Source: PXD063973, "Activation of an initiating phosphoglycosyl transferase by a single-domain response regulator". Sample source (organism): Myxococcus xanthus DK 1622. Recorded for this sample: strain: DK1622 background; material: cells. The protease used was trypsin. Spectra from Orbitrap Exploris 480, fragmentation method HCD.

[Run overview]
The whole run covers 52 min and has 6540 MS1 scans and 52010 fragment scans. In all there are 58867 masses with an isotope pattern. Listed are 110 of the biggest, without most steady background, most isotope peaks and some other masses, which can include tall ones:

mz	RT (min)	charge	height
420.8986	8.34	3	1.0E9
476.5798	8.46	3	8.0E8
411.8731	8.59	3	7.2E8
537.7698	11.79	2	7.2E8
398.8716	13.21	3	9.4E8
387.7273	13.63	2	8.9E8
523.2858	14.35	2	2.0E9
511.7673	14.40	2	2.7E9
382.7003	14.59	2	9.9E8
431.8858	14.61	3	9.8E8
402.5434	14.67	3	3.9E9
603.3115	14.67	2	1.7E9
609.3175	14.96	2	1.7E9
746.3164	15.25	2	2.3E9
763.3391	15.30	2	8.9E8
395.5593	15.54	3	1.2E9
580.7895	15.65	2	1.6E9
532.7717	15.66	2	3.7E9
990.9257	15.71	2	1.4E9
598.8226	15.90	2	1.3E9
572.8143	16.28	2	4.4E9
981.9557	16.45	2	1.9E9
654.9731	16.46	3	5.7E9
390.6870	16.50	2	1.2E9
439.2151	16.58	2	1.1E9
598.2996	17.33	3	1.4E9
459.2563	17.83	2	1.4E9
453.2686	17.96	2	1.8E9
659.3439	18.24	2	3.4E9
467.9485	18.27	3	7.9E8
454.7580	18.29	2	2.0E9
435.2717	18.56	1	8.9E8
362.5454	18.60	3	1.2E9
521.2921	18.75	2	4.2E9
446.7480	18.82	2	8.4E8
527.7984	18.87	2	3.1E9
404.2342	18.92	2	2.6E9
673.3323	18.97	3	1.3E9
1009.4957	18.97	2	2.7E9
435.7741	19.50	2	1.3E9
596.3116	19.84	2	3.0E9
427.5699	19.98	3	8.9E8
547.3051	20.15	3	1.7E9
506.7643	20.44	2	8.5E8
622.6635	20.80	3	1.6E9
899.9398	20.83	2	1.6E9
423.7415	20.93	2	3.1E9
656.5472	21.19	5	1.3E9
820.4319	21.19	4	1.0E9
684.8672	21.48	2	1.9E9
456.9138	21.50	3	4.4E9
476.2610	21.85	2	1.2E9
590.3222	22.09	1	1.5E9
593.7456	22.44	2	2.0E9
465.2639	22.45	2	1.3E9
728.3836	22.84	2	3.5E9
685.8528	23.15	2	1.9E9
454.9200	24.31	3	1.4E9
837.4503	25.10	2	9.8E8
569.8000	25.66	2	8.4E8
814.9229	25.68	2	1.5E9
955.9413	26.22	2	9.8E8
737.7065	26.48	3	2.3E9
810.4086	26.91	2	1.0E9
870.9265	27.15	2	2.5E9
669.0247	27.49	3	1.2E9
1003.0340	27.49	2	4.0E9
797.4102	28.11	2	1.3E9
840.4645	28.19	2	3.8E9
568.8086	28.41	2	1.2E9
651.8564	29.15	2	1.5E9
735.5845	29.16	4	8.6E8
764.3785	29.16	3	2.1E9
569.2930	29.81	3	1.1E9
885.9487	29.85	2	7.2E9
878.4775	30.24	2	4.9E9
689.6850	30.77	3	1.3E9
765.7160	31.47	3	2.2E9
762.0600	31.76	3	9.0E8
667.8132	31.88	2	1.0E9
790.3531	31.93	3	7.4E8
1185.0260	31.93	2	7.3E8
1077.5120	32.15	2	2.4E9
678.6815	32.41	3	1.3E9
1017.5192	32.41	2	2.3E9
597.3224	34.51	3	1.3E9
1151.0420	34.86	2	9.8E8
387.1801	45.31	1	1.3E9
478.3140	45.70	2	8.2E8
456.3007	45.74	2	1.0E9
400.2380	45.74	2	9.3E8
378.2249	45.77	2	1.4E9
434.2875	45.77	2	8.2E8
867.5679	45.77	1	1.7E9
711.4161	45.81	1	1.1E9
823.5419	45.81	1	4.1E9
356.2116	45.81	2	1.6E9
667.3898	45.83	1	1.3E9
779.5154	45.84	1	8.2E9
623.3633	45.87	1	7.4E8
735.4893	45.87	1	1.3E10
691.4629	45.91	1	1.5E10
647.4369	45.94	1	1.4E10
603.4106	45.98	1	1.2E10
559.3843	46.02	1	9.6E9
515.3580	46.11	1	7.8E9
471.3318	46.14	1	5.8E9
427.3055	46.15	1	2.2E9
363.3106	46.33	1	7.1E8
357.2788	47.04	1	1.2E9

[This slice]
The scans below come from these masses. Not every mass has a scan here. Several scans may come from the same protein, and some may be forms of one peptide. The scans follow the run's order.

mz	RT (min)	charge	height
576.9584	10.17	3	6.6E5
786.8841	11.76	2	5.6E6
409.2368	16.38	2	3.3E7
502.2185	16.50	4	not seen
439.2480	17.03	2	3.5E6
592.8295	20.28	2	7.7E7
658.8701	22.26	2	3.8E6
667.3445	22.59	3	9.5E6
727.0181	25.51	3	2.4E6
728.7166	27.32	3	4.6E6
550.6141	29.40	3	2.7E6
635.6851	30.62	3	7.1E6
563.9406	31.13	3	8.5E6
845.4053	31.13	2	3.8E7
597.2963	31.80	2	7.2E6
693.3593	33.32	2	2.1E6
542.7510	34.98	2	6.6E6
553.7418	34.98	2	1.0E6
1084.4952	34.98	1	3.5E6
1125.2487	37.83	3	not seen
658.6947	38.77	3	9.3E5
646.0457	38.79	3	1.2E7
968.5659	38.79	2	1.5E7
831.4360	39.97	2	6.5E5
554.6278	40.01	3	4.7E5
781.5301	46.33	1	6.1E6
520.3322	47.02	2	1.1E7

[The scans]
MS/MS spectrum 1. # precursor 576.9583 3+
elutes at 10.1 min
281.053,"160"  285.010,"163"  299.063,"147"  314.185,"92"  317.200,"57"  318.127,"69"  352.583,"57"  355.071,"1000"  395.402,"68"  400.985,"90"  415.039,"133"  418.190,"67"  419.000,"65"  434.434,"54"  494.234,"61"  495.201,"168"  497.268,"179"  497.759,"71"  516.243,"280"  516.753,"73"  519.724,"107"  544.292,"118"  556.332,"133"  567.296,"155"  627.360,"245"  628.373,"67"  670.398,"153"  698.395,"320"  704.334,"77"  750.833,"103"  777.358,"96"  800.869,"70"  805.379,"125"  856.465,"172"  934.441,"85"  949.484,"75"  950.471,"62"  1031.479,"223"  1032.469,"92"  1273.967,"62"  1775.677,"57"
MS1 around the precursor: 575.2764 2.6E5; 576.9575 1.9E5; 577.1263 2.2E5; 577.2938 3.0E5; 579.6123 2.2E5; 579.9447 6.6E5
Sequences that fit:
1) RAGATVAAPETQQDSAR	probable, 90%
From: Twitching motility protein (MXAN_6705, Q1CXQ1)
Matched peaks: 704.33 y6, 805.38 y7, 1031.48 y9, 516.24 y9(2+), 627.36 b7, 314.19 b7(2+), 698.40 b8, 670.40 a8

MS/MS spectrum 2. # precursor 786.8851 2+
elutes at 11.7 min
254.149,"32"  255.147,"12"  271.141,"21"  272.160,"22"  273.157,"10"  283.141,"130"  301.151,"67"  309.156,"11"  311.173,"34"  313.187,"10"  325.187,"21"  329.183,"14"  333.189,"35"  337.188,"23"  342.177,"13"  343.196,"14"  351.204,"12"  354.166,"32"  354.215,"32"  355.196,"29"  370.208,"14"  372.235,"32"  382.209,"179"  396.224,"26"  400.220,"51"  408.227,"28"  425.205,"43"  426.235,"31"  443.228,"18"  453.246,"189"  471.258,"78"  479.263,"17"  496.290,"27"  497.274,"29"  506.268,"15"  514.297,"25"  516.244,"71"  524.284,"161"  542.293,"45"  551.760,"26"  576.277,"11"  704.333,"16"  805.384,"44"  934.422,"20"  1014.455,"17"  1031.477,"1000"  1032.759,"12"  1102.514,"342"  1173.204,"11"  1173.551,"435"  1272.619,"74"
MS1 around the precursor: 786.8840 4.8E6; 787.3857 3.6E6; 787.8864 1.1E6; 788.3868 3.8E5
Compared with scan 1, this peptide measures about 156.10 Da lighter. The peaks in common include scan 1's y6, y7, y9 and y9(2+). Shifted by that mass: scan 1's b7 to 471.26 (b6 here), b8 to 542.29 (b7 here).
Sequences that fit:
1) AGATVAAPETQQDSAR	confident, 99%
From: Twitching motility protein (MXAN_6705, Q1CXQ1)
Matched peaks: 333.19 y3, 576.28 y5, 704.33 y6, 805.38 y7, 934.42 y8, 1031.48 y9, 516.24 y9(2+), 1102.51 y10, 551.76 y10(2+), 1173.55 y11, 1272.62 y12, 301.15 b4, 400.22 b5, 471.26 b6, 542.29 b7, 1014.46 y9-NH3, 283.14 b4-H2O, 382.21 b5-H2O, 453.25 b6-H2O, 524.28 b7-H2O, 273.16 a4, 514.30 a7, 254.15 internal ATV-H2O, 272.16 internal ATV, 329.18 internal GATV, 343.20 internal ATVA

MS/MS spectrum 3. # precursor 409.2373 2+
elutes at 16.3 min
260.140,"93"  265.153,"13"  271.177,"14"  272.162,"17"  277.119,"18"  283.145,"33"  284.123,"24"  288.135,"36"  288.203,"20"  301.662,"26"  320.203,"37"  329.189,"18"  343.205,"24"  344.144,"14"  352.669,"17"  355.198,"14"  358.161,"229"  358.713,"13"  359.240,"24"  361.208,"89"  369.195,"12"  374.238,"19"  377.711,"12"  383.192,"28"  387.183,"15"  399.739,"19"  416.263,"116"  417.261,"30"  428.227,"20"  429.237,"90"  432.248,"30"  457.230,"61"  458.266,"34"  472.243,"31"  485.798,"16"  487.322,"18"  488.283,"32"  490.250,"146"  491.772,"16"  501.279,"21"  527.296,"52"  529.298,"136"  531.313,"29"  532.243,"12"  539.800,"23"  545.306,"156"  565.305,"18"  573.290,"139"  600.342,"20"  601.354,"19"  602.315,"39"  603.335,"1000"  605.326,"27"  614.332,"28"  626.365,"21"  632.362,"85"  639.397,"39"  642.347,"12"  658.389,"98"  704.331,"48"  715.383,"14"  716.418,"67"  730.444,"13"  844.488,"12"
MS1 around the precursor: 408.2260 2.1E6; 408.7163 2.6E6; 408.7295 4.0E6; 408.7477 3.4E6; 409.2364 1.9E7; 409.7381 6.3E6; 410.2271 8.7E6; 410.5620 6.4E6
Sequences that fit:
1) TIIEDVK	possible, 60%
From: Protein transporter, outer bacterial membrane secretin (Secretin) family (MXAN_3106, Q1D7R4), if the peptide is right
Matched peaks: 361.21 y3, 490.25 y4, 603.34 y5, 716.42 y6, 358.71 y6(2+), 472.24 y4-H2O, 344.14 internal EDV, 358.16 internal IED, 457.23 internal IEDV

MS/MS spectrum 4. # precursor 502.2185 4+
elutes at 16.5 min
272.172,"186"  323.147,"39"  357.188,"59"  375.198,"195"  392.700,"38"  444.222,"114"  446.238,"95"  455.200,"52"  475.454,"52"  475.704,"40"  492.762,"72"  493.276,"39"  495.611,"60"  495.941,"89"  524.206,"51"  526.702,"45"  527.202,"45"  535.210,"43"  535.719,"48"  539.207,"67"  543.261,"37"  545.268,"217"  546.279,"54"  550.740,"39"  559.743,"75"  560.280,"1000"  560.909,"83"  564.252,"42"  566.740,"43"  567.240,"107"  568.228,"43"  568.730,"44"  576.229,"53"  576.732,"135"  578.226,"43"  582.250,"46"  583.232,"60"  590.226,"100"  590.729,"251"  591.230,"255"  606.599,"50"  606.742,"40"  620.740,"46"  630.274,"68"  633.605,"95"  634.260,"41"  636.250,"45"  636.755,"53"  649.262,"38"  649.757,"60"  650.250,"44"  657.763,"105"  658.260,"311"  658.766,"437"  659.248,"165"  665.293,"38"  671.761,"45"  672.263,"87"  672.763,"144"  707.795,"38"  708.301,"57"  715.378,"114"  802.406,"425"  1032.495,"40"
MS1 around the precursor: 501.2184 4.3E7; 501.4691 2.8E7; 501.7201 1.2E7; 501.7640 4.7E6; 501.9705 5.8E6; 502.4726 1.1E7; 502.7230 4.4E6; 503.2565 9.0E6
Sequences that fit: no reliable match

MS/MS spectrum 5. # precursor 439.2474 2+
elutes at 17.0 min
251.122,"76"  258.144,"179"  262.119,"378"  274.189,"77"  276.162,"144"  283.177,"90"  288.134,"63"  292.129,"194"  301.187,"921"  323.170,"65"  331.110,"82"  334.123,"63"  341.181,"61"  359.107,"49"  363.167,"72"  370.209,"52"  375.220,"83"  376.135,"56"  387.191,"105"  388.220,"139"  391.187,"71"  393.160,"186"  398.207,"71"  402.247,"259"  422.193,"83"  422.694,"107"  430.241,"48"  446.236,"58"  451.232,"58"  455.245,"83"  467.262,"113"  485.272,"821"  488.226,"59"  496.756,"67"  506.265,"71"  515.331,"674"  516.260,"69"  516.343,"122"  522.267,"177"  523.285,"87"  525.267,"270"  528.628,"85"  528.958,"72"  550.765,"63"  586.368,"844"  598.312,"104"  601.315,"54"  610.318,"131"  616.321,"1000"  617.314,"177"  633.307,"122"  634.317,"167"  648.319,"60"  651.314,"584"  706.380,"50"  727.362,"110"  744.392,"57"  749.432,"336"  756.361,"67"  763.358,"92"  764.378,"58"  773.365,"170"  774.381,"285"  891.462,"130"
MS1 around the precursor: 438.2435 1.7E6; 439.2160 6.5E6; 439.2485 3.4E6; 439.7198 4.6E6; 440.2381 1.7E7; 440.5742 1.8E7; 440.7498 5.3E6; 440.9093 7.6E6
Sequences that fit:
1) GAYAIQVR	confident, 99%
From: TIGR02270 family protein (MXAN_2095, Q1DAK0)
Matched peaks: 274.19 y2, 402.25 y3, 515.33 y4, 586.37 y5, 749.43 y6, 375.22 y6(2+), 292.13 b3, 363.17 b4, 430.24 prec-H2O(2+)
Likely also present: NFMPSPGK (2+), giving 262.12 b2, 301.19 y3, 388.22 y4, 393.16 b3, 485.27 y5

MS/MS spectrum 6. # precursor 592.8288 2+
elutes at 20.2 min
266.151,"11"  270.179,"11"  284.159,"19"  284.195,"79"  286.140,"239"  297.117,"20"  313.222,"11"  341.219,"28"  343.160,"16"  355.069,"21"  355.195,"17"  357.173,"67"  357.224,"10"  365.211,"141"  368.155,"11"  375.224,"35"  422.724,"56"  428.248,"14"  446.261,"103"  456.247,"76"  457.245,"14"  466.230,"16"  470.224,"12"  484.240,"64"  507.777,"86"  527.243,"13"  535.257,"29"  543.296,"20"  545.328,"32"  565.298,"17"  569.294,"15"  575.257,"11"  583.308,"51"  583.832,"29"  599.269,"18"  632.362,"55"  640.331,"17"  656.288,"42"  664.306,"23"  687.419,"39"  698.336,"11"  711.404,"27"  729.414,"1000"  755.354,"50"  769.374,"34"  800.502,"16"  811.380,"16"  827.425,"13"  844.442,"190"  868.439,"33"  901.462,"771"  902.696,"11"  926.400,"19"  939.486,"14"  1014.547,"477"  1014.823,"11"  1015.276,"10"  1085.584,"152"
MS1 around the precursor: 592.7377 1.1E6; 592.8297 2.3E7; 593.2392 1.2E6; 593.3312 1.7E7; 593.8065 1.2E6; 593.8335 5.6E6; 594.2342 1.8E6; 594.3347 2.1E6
Sequences that fit:
1) VALGDPSVAEVK	confident, 99%
From: Protein transporter, outer bacterial membrane secretin (Secretin) family (MXAN_3106, Q1D7R4)
Matched peaks: 375.22 y3, 446.26 y4, 545.33 y5, 632.36 y6, 729.41 y7, 365.21 y7(2+), 844.44 y8, 422.72 y8(2+), 901.46 y9, 1014.55 y10, 507.78 y10(2+), 1085.58 y11, 543.30 y11(2+), 284.20 b3, 341.22 b4, 456.25 b5, 640.33 b7, 939.49 b10, 428.25 y4-H2O, 711.40 y7-H2O, 313.22 a4, 266.15 internal PSV-H2O, 284.16 internal PSV, 286.14 internal LGD, 355.20 internal PSVA, 484.24 internal PSVAE, 583.31 internal PSVAEV

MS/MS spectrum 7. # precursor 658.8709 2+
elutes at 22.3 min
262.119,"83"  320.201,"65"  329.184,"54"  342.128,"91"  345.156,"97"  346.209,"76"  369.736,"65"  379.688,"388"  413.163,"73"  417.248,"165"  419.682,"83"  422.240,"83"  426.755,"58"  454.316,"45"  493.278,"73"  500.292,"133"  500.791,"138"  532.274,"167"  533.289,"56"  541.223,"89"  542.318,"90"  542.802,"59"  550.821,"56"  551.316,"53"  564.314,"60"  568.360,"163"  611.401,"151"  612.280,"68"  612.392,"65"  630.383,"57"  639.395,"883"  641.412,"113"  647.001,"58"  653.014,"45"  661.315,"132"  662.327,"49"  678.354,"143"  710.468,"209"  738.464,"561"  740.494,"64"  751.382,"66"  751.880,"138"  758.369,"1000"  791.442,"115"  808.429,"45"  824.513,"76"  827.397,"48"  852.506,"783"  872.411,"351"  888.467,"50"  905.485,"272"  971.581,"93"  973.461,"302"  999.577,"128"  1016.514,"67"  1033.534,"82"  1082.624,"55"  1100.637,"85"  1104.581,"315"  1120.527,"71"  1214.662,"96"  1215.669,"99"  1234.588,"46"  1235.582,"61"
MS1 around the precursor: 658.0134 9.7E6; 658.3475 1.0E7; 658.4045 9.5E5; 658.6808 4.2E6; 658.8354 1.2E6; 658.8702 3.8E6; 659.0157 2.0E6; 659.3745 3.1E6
Sequences that fit:
1) LVAQNLNAAFQK	probable, 90%
From: Protein transporter, outer bacterial membrane secretin (Secretin) family (MXAN_3106, Q1D7R4)
Matched peaks: 422.24 y3, 493.28 y4, 564.31 y5, 678.35 y6, 791.44 y7, 905.49 y8, 1033.53 y9, 1104.58 y10, 1016.51 y9-NH3

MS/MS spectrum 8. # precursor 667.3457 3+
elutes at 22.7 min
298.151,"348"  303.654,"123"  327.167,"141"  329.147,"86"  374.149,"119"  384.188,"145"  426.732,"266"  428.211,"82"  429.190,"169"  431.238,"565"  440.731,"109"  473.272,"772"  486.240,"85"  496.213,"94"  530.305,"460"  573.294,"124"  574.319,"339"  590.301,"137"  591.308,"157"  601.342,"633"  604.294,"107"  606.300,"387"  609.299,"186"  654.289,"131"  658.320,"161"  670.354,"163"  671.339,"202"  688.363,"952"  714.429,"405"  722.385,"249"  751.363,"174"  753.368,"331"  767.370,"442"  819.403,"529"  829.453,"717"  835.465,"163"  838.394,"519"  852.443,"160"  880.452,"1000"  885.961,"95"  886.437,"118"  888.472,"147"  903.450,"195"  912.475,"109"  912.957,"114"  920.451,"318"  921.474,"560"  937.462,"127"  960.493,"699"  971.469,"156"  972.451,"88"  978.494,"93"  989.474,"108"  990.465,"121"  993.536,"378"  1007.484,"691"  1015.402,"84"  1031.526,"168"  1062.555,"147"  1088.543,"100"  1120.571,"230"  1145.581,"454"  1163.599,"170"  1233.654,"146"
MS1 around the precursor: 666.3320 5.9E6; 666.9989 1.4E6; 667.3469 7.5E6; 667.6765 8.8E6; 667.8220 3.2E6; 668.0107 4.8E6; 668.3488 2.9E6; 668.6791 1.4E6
Sequences that fit:
1) SAAETGHLLISTMNTPSAAK	probable, 90%
From: Twitching motility protein (MXAN_6705, Q1CXQ1)
Matched peaks: 473.27 y5, 574.32 y6, 688.36 y7, 819.40 y8, 920.45 y9, 1007.48 y10, 1120.57 y11, 1233.65 y12, 885.96 y17(2+), 921.47 y18(2+), 654.29 b7, 767.37 b8, 384.19 b8(2+), 880.45 b9, 440.73 b9(2+), 993.54 b10, 591.31 b12(2+), 670.35 y7-H2O, 671.34 y7-NH3, 989.47 y10-H2O, 990.47 y10-NH3, 912.48 y18-H2O(2+), 912.96 y18-NH3(2+), 1062.56 b11-H2O, 1163.60 b12-H2O, 327.17 internal PSAA

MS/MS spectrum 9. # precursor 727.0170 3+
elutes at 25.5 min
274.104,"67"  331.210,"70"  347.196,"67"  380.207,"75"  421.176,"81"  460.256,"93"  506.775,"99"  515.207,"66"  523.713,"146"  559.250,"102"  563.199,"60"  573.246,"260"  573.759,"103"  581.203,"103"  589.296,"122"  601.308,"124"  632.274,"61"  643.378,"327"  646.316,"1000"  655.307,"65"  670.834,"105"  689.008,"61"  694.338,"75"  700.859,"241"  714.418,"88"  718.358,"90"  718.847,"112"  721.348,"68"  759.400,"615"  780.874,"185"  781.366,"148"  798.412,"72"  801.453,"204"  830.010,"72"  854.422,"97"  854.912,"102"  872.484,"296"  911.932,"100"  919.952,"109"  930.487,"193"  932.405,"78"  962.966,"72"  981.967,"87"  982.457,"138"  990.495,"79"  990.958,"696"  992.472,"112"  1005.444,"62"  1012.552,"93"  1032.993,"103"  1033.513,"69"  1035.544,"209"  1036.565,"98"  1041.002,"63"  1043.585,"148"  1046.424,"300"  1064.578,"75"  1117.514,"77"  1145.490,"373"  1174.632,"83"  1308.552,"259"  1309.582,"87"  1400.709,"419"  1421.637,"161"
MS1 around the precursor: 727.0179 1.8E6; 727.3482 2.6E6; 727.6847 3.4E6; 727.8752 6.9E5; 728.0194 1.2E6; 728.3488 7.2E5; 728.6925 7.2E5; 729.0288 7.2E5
Sequences that fit:
1) VVGTDFC(cam)PEMLESAPAKAEK	confident, 99%
From: Demethylmenaquinone methyltransferase (ubiE, Q1D6K4)
Matched peaks: 347.20 y3, 643.38 y6, 714.42 y7, 801.45 y8, 930.49 y9, 1043.59 y10, 1174.63 y11, 1400.71 y13, 700.86 y13(2+), 780.87 y14(2+), 854.42 y15(2+), 911.93 y16(2+), 990.96 y18(2+), 1005.44 b9, 981.97 y18-H2O(2+), 982.46 y18-NH3(2+), 601.31 b6-H2O, 721.35 prec-NH3(3+), 274.10 internal GTD, 421.18 internal GTDF

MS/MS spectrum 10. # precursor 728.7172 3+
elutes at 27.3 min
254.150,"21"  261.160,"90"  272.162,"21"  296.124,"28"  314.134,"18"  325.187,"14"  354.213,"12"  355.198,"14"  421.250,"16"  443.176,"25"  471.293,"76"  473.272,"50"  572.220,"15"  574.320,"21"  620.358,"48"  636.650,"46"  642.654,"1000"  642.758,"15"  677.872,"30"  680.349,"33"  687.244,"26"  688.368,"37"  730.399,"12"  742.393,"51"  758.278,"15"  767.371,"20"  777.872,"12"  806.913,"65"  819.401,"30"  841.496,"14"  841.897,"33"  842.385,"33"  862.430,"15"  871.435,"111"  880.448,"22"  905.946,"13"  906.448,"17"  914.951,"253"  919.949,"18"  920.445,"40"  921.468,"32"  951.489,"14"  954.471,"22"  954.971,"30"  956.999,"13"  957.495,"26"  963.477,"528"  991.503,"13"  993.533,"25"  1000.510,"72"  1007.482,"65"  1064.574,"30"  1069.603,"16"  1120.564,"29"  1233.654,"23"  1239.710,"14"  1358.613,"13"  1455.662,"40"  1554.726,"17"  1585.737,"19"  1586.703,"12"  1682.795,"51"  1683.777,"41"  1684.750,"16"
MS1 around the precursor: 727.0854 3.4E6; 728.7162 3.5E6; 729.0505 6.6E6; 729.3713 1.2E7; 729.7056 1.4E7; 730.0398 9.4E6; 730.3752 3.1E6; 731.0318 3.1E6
Compared with scan 8, the neutral mass is about 184.11 Da heavier. Recurring here: scan 8's y6, y7, y8, y9, y10, y11, y12 and y18(2+). Shifted by that mass: that scan's b8 to 951.49 (b10 here), b9 to 1064.57 (b11 here).
Sequences that fit:
1) ALSAAETGHLLISTMNTPSAAK	confident, 99%
From: Twitching motility protein (MXAN_6705, Q1CXQ1)
Matched peaks: 473.27 y5, 574.32 y6, 688.37 y7, 819.40 y8, 920.45 y9, 1007.48 y10, 1120.56 y11, 1233.65 y12, 742.39 y14(2+), 921.47 y18(2+), 957.00 y19(2+), 1000.51 y20(2+), 272.16 b3, 951.49 b10, 1064.57 b11, 991.50 y20-H2O(2+), 254.15 b3-H2O, 325.19 b4-H2O, 957.50 y19(2+) 13C

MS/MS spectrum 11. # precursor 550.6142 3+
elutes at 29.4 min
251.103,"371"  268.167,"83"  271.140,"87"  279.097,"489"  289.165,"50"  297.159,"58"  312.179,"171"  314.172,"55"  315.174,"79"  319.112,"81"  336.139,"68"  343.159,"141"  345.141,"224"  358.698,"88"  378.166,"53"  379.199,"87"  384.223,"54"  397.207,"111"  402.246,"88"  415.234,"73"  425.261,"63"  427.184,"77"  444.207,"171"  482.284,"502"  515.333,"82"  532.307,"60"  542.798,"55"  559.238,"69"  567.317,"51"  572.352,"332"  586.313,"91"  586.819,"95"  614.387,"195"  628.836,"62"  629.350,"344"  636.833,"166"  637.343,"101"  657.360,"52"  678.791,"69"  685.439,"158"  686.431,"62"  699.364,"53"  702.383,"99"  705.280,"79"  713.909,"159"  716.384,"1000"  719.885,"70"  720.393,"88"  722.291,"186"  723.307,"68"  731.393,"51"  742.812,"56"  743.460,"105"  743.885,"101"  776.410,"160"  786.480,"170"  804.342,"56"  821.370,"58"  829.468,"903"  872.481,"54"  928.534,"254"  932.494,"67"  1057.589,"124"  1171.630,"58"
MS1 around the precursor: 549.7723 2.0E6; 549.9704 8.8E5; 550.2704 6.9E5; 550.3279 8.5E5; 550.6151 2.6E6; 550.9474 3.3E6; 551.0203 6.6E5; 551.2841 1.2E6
Sequences that fit:
1) YDVTNEVLSFGIHR	confident, 99%
From: Demethylmenaquinone methyltransferase (ubiE, Q1D6K4)
Matched peaks: 312.18 y2, 425.26 y3, 482.28 y4, 629.35 y5, 315.17 y5(2+), 716.38 y6, 358.70 y6(2+), 829.47 y7, 415.23 y7(2+), 928.53 y8, 1057.59 y9, 1171.63 y10, 586.31 y10(2+), 636.83 y11(2+), 743.89 y13(2+), 279.10 b2, 378.17 b3, 722.29 b6, 821.37 b7, 699.36 y6-NH3, 705.28 b6-NH3, 804.34 b7-NH3, 251.10 a2, 343.16 internal NEV, 345.14 internal TNE, 444.21 internal VTNE, 586.82 y10(2+) 13C

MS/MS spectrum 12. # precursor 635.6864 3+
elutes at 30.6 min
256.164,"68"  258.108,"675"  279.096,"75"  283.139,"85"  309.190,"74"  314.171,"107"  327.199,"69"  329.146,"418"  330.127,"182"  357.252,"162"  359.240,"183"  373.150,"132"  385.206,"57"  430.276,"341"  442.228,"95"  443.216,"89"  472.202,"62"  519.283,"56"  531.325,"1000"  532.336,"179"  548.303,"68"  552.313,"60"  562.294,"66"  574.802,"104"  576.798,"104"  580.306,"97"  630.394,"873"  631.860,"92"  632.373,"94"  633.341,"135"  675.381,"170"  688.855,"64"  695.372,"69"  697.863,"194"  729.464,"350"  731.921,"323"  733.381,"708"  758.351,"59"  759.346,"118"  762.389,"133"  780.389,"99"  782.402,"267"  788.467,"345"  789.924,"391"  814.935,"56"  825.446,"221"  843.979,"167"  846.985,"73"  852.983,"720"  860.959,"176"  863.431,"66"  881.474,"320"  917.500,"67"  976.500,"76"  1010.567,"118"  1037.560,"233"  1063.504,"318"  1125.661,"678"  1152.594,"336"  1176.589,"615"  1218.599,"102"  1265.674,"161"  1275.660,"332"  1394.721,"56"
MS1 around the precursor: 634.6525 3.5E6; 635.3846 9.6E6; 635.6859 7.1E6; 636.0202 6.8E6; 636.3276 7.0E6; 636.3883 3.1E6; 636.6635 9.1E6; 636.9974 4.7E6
Sequences that fit:
1) AEELLSHPDALVVTAALR	confident, 99%
From: TIGR02270 family protein (MXAN_2095, Q1DAK0)
Matched peaks: 359.24 y3, 430.28 y4, 531.33 y5, 630.39 y6, 729.46 y7, 1125.66 y11, 631.86 y12(2+), 675.38 y13(2+), 731.92 y14(2+), 788.47 y15(2+), 852.98 y16(2+), 917.50 y17(2+), 330.13 b3, 443.22 b4, 780.39 b7, 1063.50 b10, 1176.59 b11, 1275.66 b12, 843.98 y16-H2O(2+), 256.16 internal AAL
Likely also present: DAAAIAEIDGVVSFGKDTK (3+), giving 258.11 b3, 329.15 b4, 442.23 b5, 548.30 y5, 695.37 y6, 782.40 y7, 881.47 y8, 1037.56 y10, 1152.59 y11, 1265.67 y12, 1394.72 y13

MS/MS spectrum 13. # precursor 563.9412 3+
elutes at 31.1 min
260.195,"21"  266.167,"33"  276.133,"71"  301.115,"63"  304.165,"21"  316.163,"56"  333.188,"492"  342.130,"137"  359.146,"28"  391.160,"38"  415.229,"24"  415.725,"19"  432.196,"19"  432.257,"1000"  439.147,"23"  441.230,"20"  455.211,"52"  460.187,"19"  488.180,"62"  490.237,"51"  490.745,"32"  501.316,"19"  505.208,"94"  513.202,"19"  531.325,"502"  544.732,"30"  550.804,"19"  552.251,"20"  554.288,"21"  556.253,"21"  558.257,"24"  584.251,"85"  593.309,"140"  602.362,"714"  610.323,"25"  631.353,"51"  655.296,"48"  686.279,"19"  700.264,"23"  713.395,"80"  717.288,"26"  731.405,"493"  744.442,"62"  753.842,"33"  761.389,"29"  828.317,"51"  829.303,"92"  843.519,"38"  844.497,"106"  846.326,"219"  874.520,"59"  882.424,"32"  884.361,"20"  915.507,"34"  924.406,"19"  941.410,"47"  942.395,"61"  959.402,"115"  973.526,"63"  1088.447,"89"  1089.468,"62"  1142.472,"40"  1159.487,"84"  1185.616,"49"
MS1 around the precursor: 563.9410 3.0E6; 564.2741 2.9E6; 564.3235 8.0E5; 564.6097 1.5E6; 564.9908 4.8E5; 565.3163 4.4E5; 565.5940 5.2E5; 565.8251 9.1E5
Sequences that fit:
1) GFADNPDELEAVVTGR	confident, 99%
From: Twitching motility protein (MXAN_6705, Q1CXQ1)
Matched peaks: 333.19 y3, 432.26 y4, 531.33 y5, 266.17 y5(2+), 602.36 y6, 731.41 y7, 844.50 y8, 973.53 y9, 1185.62 y11, 593.31 y11(2+), 276.13 b3, 391.16 b4, 505.21 b5, 717.29 b7, 846.33 b8, 959.40 b9, 1088.45 b10, 1159.49 b11, 316.16 y3-NH3, 415.23 y4-NH3, 713.40 y7-H2O, 488.18 b5-NH3, 584.25 b6-H2O, 700.26 b7-NH3, 828.32 b8-H2O, 829.30 b8-NH3, 941.41 b9-H2O, 942.40 b9-NH3, 1142.47 b11-NH3, 558.26 prec-NH3(3+), 301.12 internal ADN, 342.13 internal PDE, 455.21 internal PDEL, 655.30 internal PDELEA

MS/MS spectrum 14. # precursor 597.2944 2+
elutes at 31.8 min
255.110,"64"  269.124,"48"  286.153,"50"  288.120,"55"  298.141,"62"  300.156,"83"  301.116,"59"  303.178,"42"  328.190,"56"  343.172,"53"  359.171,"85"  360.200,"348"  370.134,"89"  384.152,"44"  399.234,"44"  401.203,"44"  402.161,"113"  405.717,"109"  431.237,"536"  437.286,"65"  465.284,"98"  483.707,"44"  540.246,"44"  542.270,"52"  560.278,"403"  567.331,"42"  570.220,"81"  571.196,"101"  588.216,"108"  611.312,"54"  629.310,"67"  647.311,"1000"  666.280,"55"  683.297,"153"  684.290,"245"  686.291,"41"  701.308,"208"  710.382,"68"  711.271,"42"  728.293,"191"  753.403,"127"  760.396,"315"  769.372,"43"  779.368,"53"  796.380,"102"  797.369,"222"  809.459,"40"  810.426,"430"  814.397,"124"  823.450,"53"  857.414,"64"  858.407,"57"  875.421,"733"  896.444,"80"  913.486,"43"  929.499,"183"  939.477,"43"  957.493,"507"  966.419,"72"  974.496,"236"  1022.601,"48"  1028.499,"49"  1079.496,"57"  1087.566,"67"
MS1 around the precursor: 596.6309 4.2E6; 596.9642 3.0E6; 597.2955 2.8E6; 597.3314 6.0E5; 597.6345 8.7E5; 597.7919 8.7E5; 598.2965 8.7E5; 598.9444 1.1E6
Sequences that fit:
1) ERLPAWGFMS	confident, 99%
From: TIGR02270 family protein (MXAN_2095, Q1DAK0)
Matched peaks: 286.15 b2, 399.23 b3, 567.33 b5, 753.40 b6, 810.43 b7, 405.72 b7(2+), 957.49 b8, 269.12 b2-NH3, 939.48 b8-H2O, 929.50 a8
Likely also present: DANTGELLVDLSEAGQR (3+), giving 301.12 b3, 303.18 y2, 360.20 y3, 402.16 b4, 431.24 y4, 560.28 y5, 647.31 y6, 701.31 b7, 760.40 y7, 814.40 b8, 875.42 y8, 974.50 y9

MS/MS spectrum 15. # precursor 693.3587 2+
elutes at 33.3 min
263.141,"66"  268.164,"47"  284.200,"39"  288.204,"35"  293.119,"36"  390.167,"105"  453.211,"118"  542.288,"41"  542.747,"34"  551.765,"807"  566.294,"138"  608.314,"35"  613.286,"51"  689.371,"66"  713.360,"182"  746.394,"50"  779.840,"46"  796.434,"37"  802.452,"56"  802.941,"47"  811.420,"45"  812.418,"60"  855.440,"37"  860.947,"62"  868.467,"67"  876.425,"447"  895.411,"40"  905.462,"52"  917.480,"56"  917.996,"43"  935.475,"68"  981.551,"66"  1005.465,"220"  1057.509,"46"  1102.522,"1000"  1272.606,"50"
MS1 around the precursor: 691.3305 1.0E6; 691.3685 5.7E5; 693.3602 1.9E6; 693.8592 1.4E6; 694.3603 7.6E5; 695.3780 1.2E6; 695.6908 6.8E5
Sequences that fit:
1) LGIPEYFIYDR	confident, 99%
From: Putative restriction endonuclease domain-containing protein (MXAN_1198, Q1DD16)
Matched peaks: 453.21 y3, 566.29 y4, 713.36 y5, 876.43 y6, 1005.47 y7, 1102.52 y8, 551.77 y8(2+), 608.31 y9(2+), 1272.61 y10, 284.20 b3, 268.16 internal GIP, 390.17 internal PEY

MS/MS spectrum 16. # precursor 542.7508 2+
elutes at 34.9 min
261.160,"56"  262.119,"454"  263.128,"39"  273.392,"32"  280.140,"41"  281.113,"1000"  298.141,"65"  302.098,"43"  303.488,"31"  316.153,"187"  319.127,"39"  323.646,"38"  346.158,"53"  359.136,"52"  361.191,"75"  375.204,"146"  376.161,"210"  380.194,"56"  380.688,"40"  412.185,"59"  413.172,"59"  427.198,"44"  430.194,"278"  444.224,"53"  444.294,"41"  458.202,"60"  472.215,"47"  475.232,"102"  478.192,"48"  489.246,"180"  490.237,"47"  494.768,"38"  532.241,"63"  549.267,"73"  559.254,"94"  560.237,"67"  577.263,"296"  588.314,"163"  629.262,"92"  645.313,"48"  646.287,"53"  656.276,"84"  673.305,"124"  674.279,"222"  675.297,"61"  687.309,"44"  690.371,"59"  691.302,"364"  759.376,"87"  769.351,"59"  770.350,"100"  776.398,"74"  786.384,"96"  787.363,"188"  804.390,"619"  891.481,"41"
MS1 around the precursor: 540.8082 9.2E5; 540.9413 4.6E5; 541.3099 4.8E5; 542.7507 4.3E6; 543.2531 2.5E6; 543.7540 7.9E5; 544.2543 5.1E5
Sequences that fit:
1) SEVNFNIFD	confident, 98%
From: Protein transporter, outer bacterial membrane secretin (Secretin) family (MXAN_3106, Q1D7R4)
Matched peaks: 281.11 y2, 769.35 y6, 316.15 b3, 430.19 b4, 577.26 b5, 691.30 b6, 804.39 b7, 298.14 b3-H2O, 412.19 b4-H2O, 413.17 b4-NH3, 559.25 b5-H2O, 560.24 b5-NH3, 674.28 b6-NH3, 786.38 b7-H2O, 787.36 b7-NH3, 549.27 a5, 776.40 a7, 261.16 internal IF, 262.12 internal NF, 375.20 internal FNI, 376.16 internal NFN, 475.23 internal VNFN, 489.25 internal NFNI

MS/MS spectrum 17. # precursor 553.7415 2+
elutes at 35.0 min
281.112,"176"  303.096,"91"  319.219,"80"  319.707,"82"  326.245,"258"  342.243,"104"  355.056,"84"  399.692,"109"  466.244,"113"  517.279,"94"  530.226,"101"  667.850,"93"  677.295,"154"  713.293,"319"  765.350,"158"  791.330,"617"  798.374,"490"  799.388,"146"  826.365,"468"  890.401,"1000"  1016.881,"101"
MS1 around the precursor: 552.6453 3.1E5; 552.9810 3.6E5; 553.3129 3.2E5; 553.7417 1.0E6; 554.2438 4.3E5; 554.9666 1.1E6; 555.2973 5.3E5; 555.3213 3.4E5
Sequences that fit: no reliable match

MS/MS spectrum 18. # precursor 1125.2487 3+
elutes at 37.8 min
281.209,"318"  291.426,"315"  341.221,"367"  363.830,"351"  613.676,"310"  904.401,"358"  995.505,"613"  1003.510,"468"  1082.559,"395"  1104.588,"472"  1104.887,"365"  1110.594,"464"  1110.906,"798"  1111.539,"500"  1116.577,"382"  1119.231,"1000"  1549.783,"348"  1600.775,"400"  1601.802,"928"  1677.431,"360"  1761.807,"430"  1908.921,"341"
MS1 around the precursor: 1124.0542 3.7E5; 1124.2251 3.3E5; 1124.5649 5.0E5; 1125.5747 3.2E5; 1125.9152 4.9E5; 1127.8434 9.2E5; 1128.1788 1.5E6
Sequences that fit: no confident match

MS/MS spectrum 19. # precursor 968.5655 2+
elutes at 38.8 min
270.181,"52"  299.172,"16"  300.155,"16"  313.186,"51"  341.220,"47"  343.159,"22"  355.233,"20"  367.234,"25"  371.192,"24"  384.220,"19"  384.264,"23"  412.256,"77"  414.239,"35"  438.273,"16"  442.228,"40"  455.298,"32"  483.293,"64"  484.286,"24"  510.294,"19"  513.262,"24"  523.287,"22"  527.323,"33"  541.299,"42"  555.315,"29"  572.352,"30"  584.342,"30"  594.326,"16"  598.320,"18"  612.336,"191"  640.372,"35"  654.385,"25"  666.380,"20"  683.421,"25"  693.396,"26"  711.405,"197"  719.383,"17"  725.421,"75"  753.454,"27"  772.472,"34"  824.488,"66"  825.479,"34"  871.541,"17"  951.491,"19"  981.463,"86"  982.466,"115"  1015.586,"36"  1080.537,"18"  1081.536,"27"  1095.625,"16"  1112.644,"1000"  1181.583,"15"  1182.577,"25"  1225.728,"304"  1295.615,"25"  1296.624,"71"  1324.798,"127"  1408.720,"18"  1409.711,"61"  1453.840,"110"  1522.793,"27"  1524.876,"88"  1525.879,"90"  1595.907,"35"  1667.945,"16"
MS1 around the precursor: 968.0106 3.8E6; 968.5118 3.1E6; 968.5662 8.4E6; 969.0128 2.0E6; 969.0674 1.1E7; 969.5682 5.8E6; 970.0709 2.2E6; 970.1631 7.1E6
Sequences that fit:
1) GLVAAAEVLPGSVSLGNLIR	confident, 99%
From: Twitching motility protein (MXAN_6705, Q1CXQ1)
Matched peaks: 572.35 y5, 772.47 y7, 871.54 y8, 1015.59 y10, 1112.64 y11, 1225.73 y12, 1324.80 y13, 1453.84 y14, 1524.88 y15, 1595.91 y16, 270.18 b3, 341.22 b4, 412.26 b5, 483.29 b6, 612.34 b7, 711.41 b8, 824.49 b9, 384.26 y3-NH3, 1095.63 y11-NH3, 654.39 y13-NH3(2+), 594.33 b7-H2O, 693.40 b8-H2O, 455.30 a6, 584.34 a7, 300.16 internal AEV, 313.19 internal VAAA, 343.16 internal AAAE, 355.23 internal LVAA, 367.23 internal VLPG, 371.19 internal AAEV, 541.30 internal PGSVSL, 1525.88 y15 13C
Likely also present: TALQLLNTVPAMSWYAR (2+), giving 414.24 b4, 527.32 b5, 981.46 y8, 1080.54 y9, 1181.58 y10, 1295.62 y11

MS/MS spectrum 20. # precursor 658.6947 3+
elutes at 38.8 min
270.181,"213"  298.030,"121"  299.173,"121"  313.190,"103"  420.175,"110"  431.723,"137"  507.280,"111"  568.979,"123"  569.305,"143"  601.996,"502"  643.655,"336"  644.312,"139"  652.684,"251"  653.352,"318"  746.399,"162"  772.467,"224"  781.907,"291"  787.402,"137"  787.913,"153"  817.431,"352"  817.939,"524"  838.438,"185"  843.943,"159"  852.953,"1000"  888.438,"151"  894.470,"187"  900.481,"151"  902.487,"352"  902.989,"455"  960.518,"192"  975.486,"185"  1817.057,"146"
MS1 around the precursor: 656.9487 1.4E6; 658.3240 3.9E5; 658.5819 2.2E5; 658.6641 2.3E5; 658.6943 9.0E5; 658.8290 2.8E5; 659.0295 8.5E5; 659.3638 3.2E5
Sequences that fit:
1) GLVAAAEVLPGSVSLGNLIR, carrying a calcium ion in place of two protons (+37.947 Da) at an undetermined site	possible, 40%
From: Twitching motility protein (MXAN_6705, Q1CXQ1), if the peptide is right
Matched peaks: 772.47 y7, 746.40 y14(2+), 781.91 y15(2+), 817.43 y16(2+), 852.95 y17(2+), 902.49 y18(2+), 602.00 y18(3+), 270.18 b3, 843.94 y17-H2O(2+), 652.68 prec-H2O(3+), 313.19 internal VAAA, 817.94 y16(2+) 13C, 902.99 y18(2+) 13C

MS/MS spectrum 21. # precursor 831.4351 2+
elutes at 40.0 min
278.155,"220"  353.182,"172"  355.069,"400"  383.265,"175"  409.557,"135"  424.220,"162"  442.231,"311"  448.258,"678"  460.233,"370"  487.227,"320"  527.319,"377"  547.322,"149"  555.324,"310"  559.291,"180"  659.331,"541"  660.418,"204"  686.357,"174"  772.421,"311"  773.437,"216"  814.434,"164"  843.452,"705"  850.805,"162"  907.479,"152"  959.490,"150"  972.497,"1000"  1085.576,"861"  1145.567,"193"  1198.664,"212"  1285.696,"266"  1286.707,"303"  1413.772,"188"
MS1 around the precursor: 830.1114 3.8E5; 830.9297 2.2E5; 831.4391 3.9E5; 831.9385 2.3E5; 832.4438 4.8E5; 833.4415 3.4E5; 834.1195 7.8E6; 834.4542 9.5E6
Sequences that fit:
1) FTGASLLEALAQGPMR	confident, 99%
From: TIGR02270 family protein (MXAN_2095, Q1DAK0)
Matched peaks: 460.23 y4, 659.33 y6, 772.42 y7, 843.45 y8, 972.50 y9, 1085.58 y10, 1198.66 y11, 1285.70 y12, 559.29 b6-H2O, 1286.71 y12 13C

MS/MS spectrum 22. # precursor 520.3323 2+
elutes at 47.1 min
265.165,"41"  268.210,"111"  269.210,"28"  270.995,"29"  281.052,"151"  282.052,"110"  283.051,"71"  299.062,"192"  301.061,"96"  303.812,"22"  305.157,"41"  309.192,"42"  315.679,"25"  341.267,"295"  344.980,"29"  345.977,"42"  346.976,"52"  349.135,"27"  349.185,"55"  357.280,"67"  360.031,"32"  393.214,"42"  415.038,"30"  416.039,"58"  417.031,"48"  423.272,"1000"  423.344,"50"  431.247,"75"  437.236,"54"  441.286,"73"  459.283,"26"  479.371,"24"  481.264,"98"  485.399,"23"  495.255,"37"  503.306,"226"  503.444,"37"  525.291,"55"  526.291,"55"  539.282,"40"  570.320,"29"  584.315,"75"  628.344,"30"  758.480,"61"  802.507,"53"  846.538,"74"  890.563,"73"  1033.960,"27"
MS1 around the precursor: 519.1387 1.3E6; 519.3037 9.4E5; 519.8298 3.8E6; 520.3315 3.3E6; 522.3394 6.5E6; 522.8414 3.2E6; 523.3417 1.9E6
Sequences that fit: not identified

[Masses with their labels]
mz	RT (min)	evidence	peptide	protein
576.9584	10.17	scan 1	RAGATVAAPETQQDSAR	Twitching motility protein (Q1CXQ1)
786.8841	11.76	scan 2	AGATVAAPETQQDSAR	Twitching motility protein (Q1CXQ1)
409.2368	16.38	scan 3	TIIEDVK (uncertain)	Protein transporter, outer bacterial membrane secretin (Secretin) family (Q1D7R4), if the peptide is right
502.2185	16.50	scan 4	unknown	-
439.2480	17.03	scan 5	GAYAIQVR	TIGR02270 family protein (Q1DAK0)
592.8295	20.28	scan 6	VALGDPSVAEVK	Protein transporter, outer bacterial membrane secretin (Secretin) family (Q1D7R4)
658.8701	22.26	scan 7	LVAQNLNAAFQK	Protein transporter, outer bacterial membrane secretin (Secretin) family (Q1D7R4)
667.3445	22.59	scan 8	SAAETGHLLISTMNTPSAAK	Twitching motility protein (Q1CXQ1)
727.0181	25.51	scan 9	VVGTDFC(cam)PEMLESAPAKAEK	ubiE
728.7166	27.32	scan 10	ALSAAETGHLLISTMNTPSAAK	Twitching motility protein (Q1CXQ1)
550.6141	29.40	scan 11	YDVTNEVLSFGIHR	ubiE
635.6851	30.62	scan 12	AEELLSHPDALVVTAALR	TIGR02270 family protein (Q1DAK0)
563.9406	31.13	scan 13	GFADNPDELEAVVTGR	Twitching motility protein (Q1CXQ1)
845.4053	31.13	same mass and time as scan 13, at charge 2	GFADNPDELEAVVTGR	Twitching motility protein (Q1CXQ1)
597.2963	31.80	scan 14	ERLPAWGFMS	TIGR02270 family protein (Q1DAK0)
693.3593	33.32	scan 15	LGIPEYFIYDR	Putative restriction endonuclease domain-containing protein (Q1DD16)
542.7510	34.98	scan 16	SEVNFNIFD	Protein transporter, outer bacterial membrane secretin (Secretin) family (Q1D7R4)
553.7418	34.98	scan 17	unknown	-
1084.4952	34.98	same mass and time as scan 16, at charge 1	SEVNFNIFD	Protein transporter, outer bacterial membrane secretin (Secretin) family (Q1D7R4)
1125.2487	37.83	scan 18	unknown	-
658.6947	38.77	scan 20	GLVAAAEVLPGSVSLGNLIR and a calcium ion in place of two protons (+37.947 Da), position not fixed by the fragments (only a guess)	Twitching motility protein (Q1CXQ1), if the peptide is right
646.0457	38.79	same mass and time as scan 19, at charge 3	GLVAAAEVLPGSVSLGNLIR	Twitching motility protein (Q1CXQ1)
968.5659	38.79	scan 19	GLVAAAEVLPGSVSLGNLIR	Twitching motility protein (Q1CXQ1)
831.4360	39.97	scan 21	FTGASLLEALAQGPMR	TIGR02270 family protein (Q1DAK0)
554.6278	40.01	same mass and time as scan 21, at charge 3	FTGASLLEALAQGPMR	TIGR02270 family protein (Q1DAK0)
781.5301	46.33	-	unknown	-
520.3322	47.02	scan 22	unknown	-

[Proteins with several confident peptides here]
- Scans 1, 2, 8, 10, 13 and 19: 6 peptides of Twitching motility protein (MXAN_6705, Q1CXQ1). These scans cover residues 405-426, 467-486 and 528-560 of its 574 residues. Scan 20 may belong here too.
- Scans 5, 12, 14 and 21: 4 peptides of TIGR02270 family protein (MXAN_2095, Q1DAK0). These scans cover residues 148-165, 362-377, 392-399 and 417-426 of its 426 residues.
- Scans 6, 7 and 16: 3 peptides of Protein transporter, outer bacterial membrane secretin (Secretin) family (MXAN_3106, Q1D7R4). These scans cover residues 49-60, 164-175 and 474-482 of its 482 residues. Scan 3 may belong here too.
- Scans 9 and 11: 2 peptides of Demethylmenaquinone methyltransferase (ubiE, Q1D6K4). These scans cover residues 16-29 and 71-90 of its 229 residues.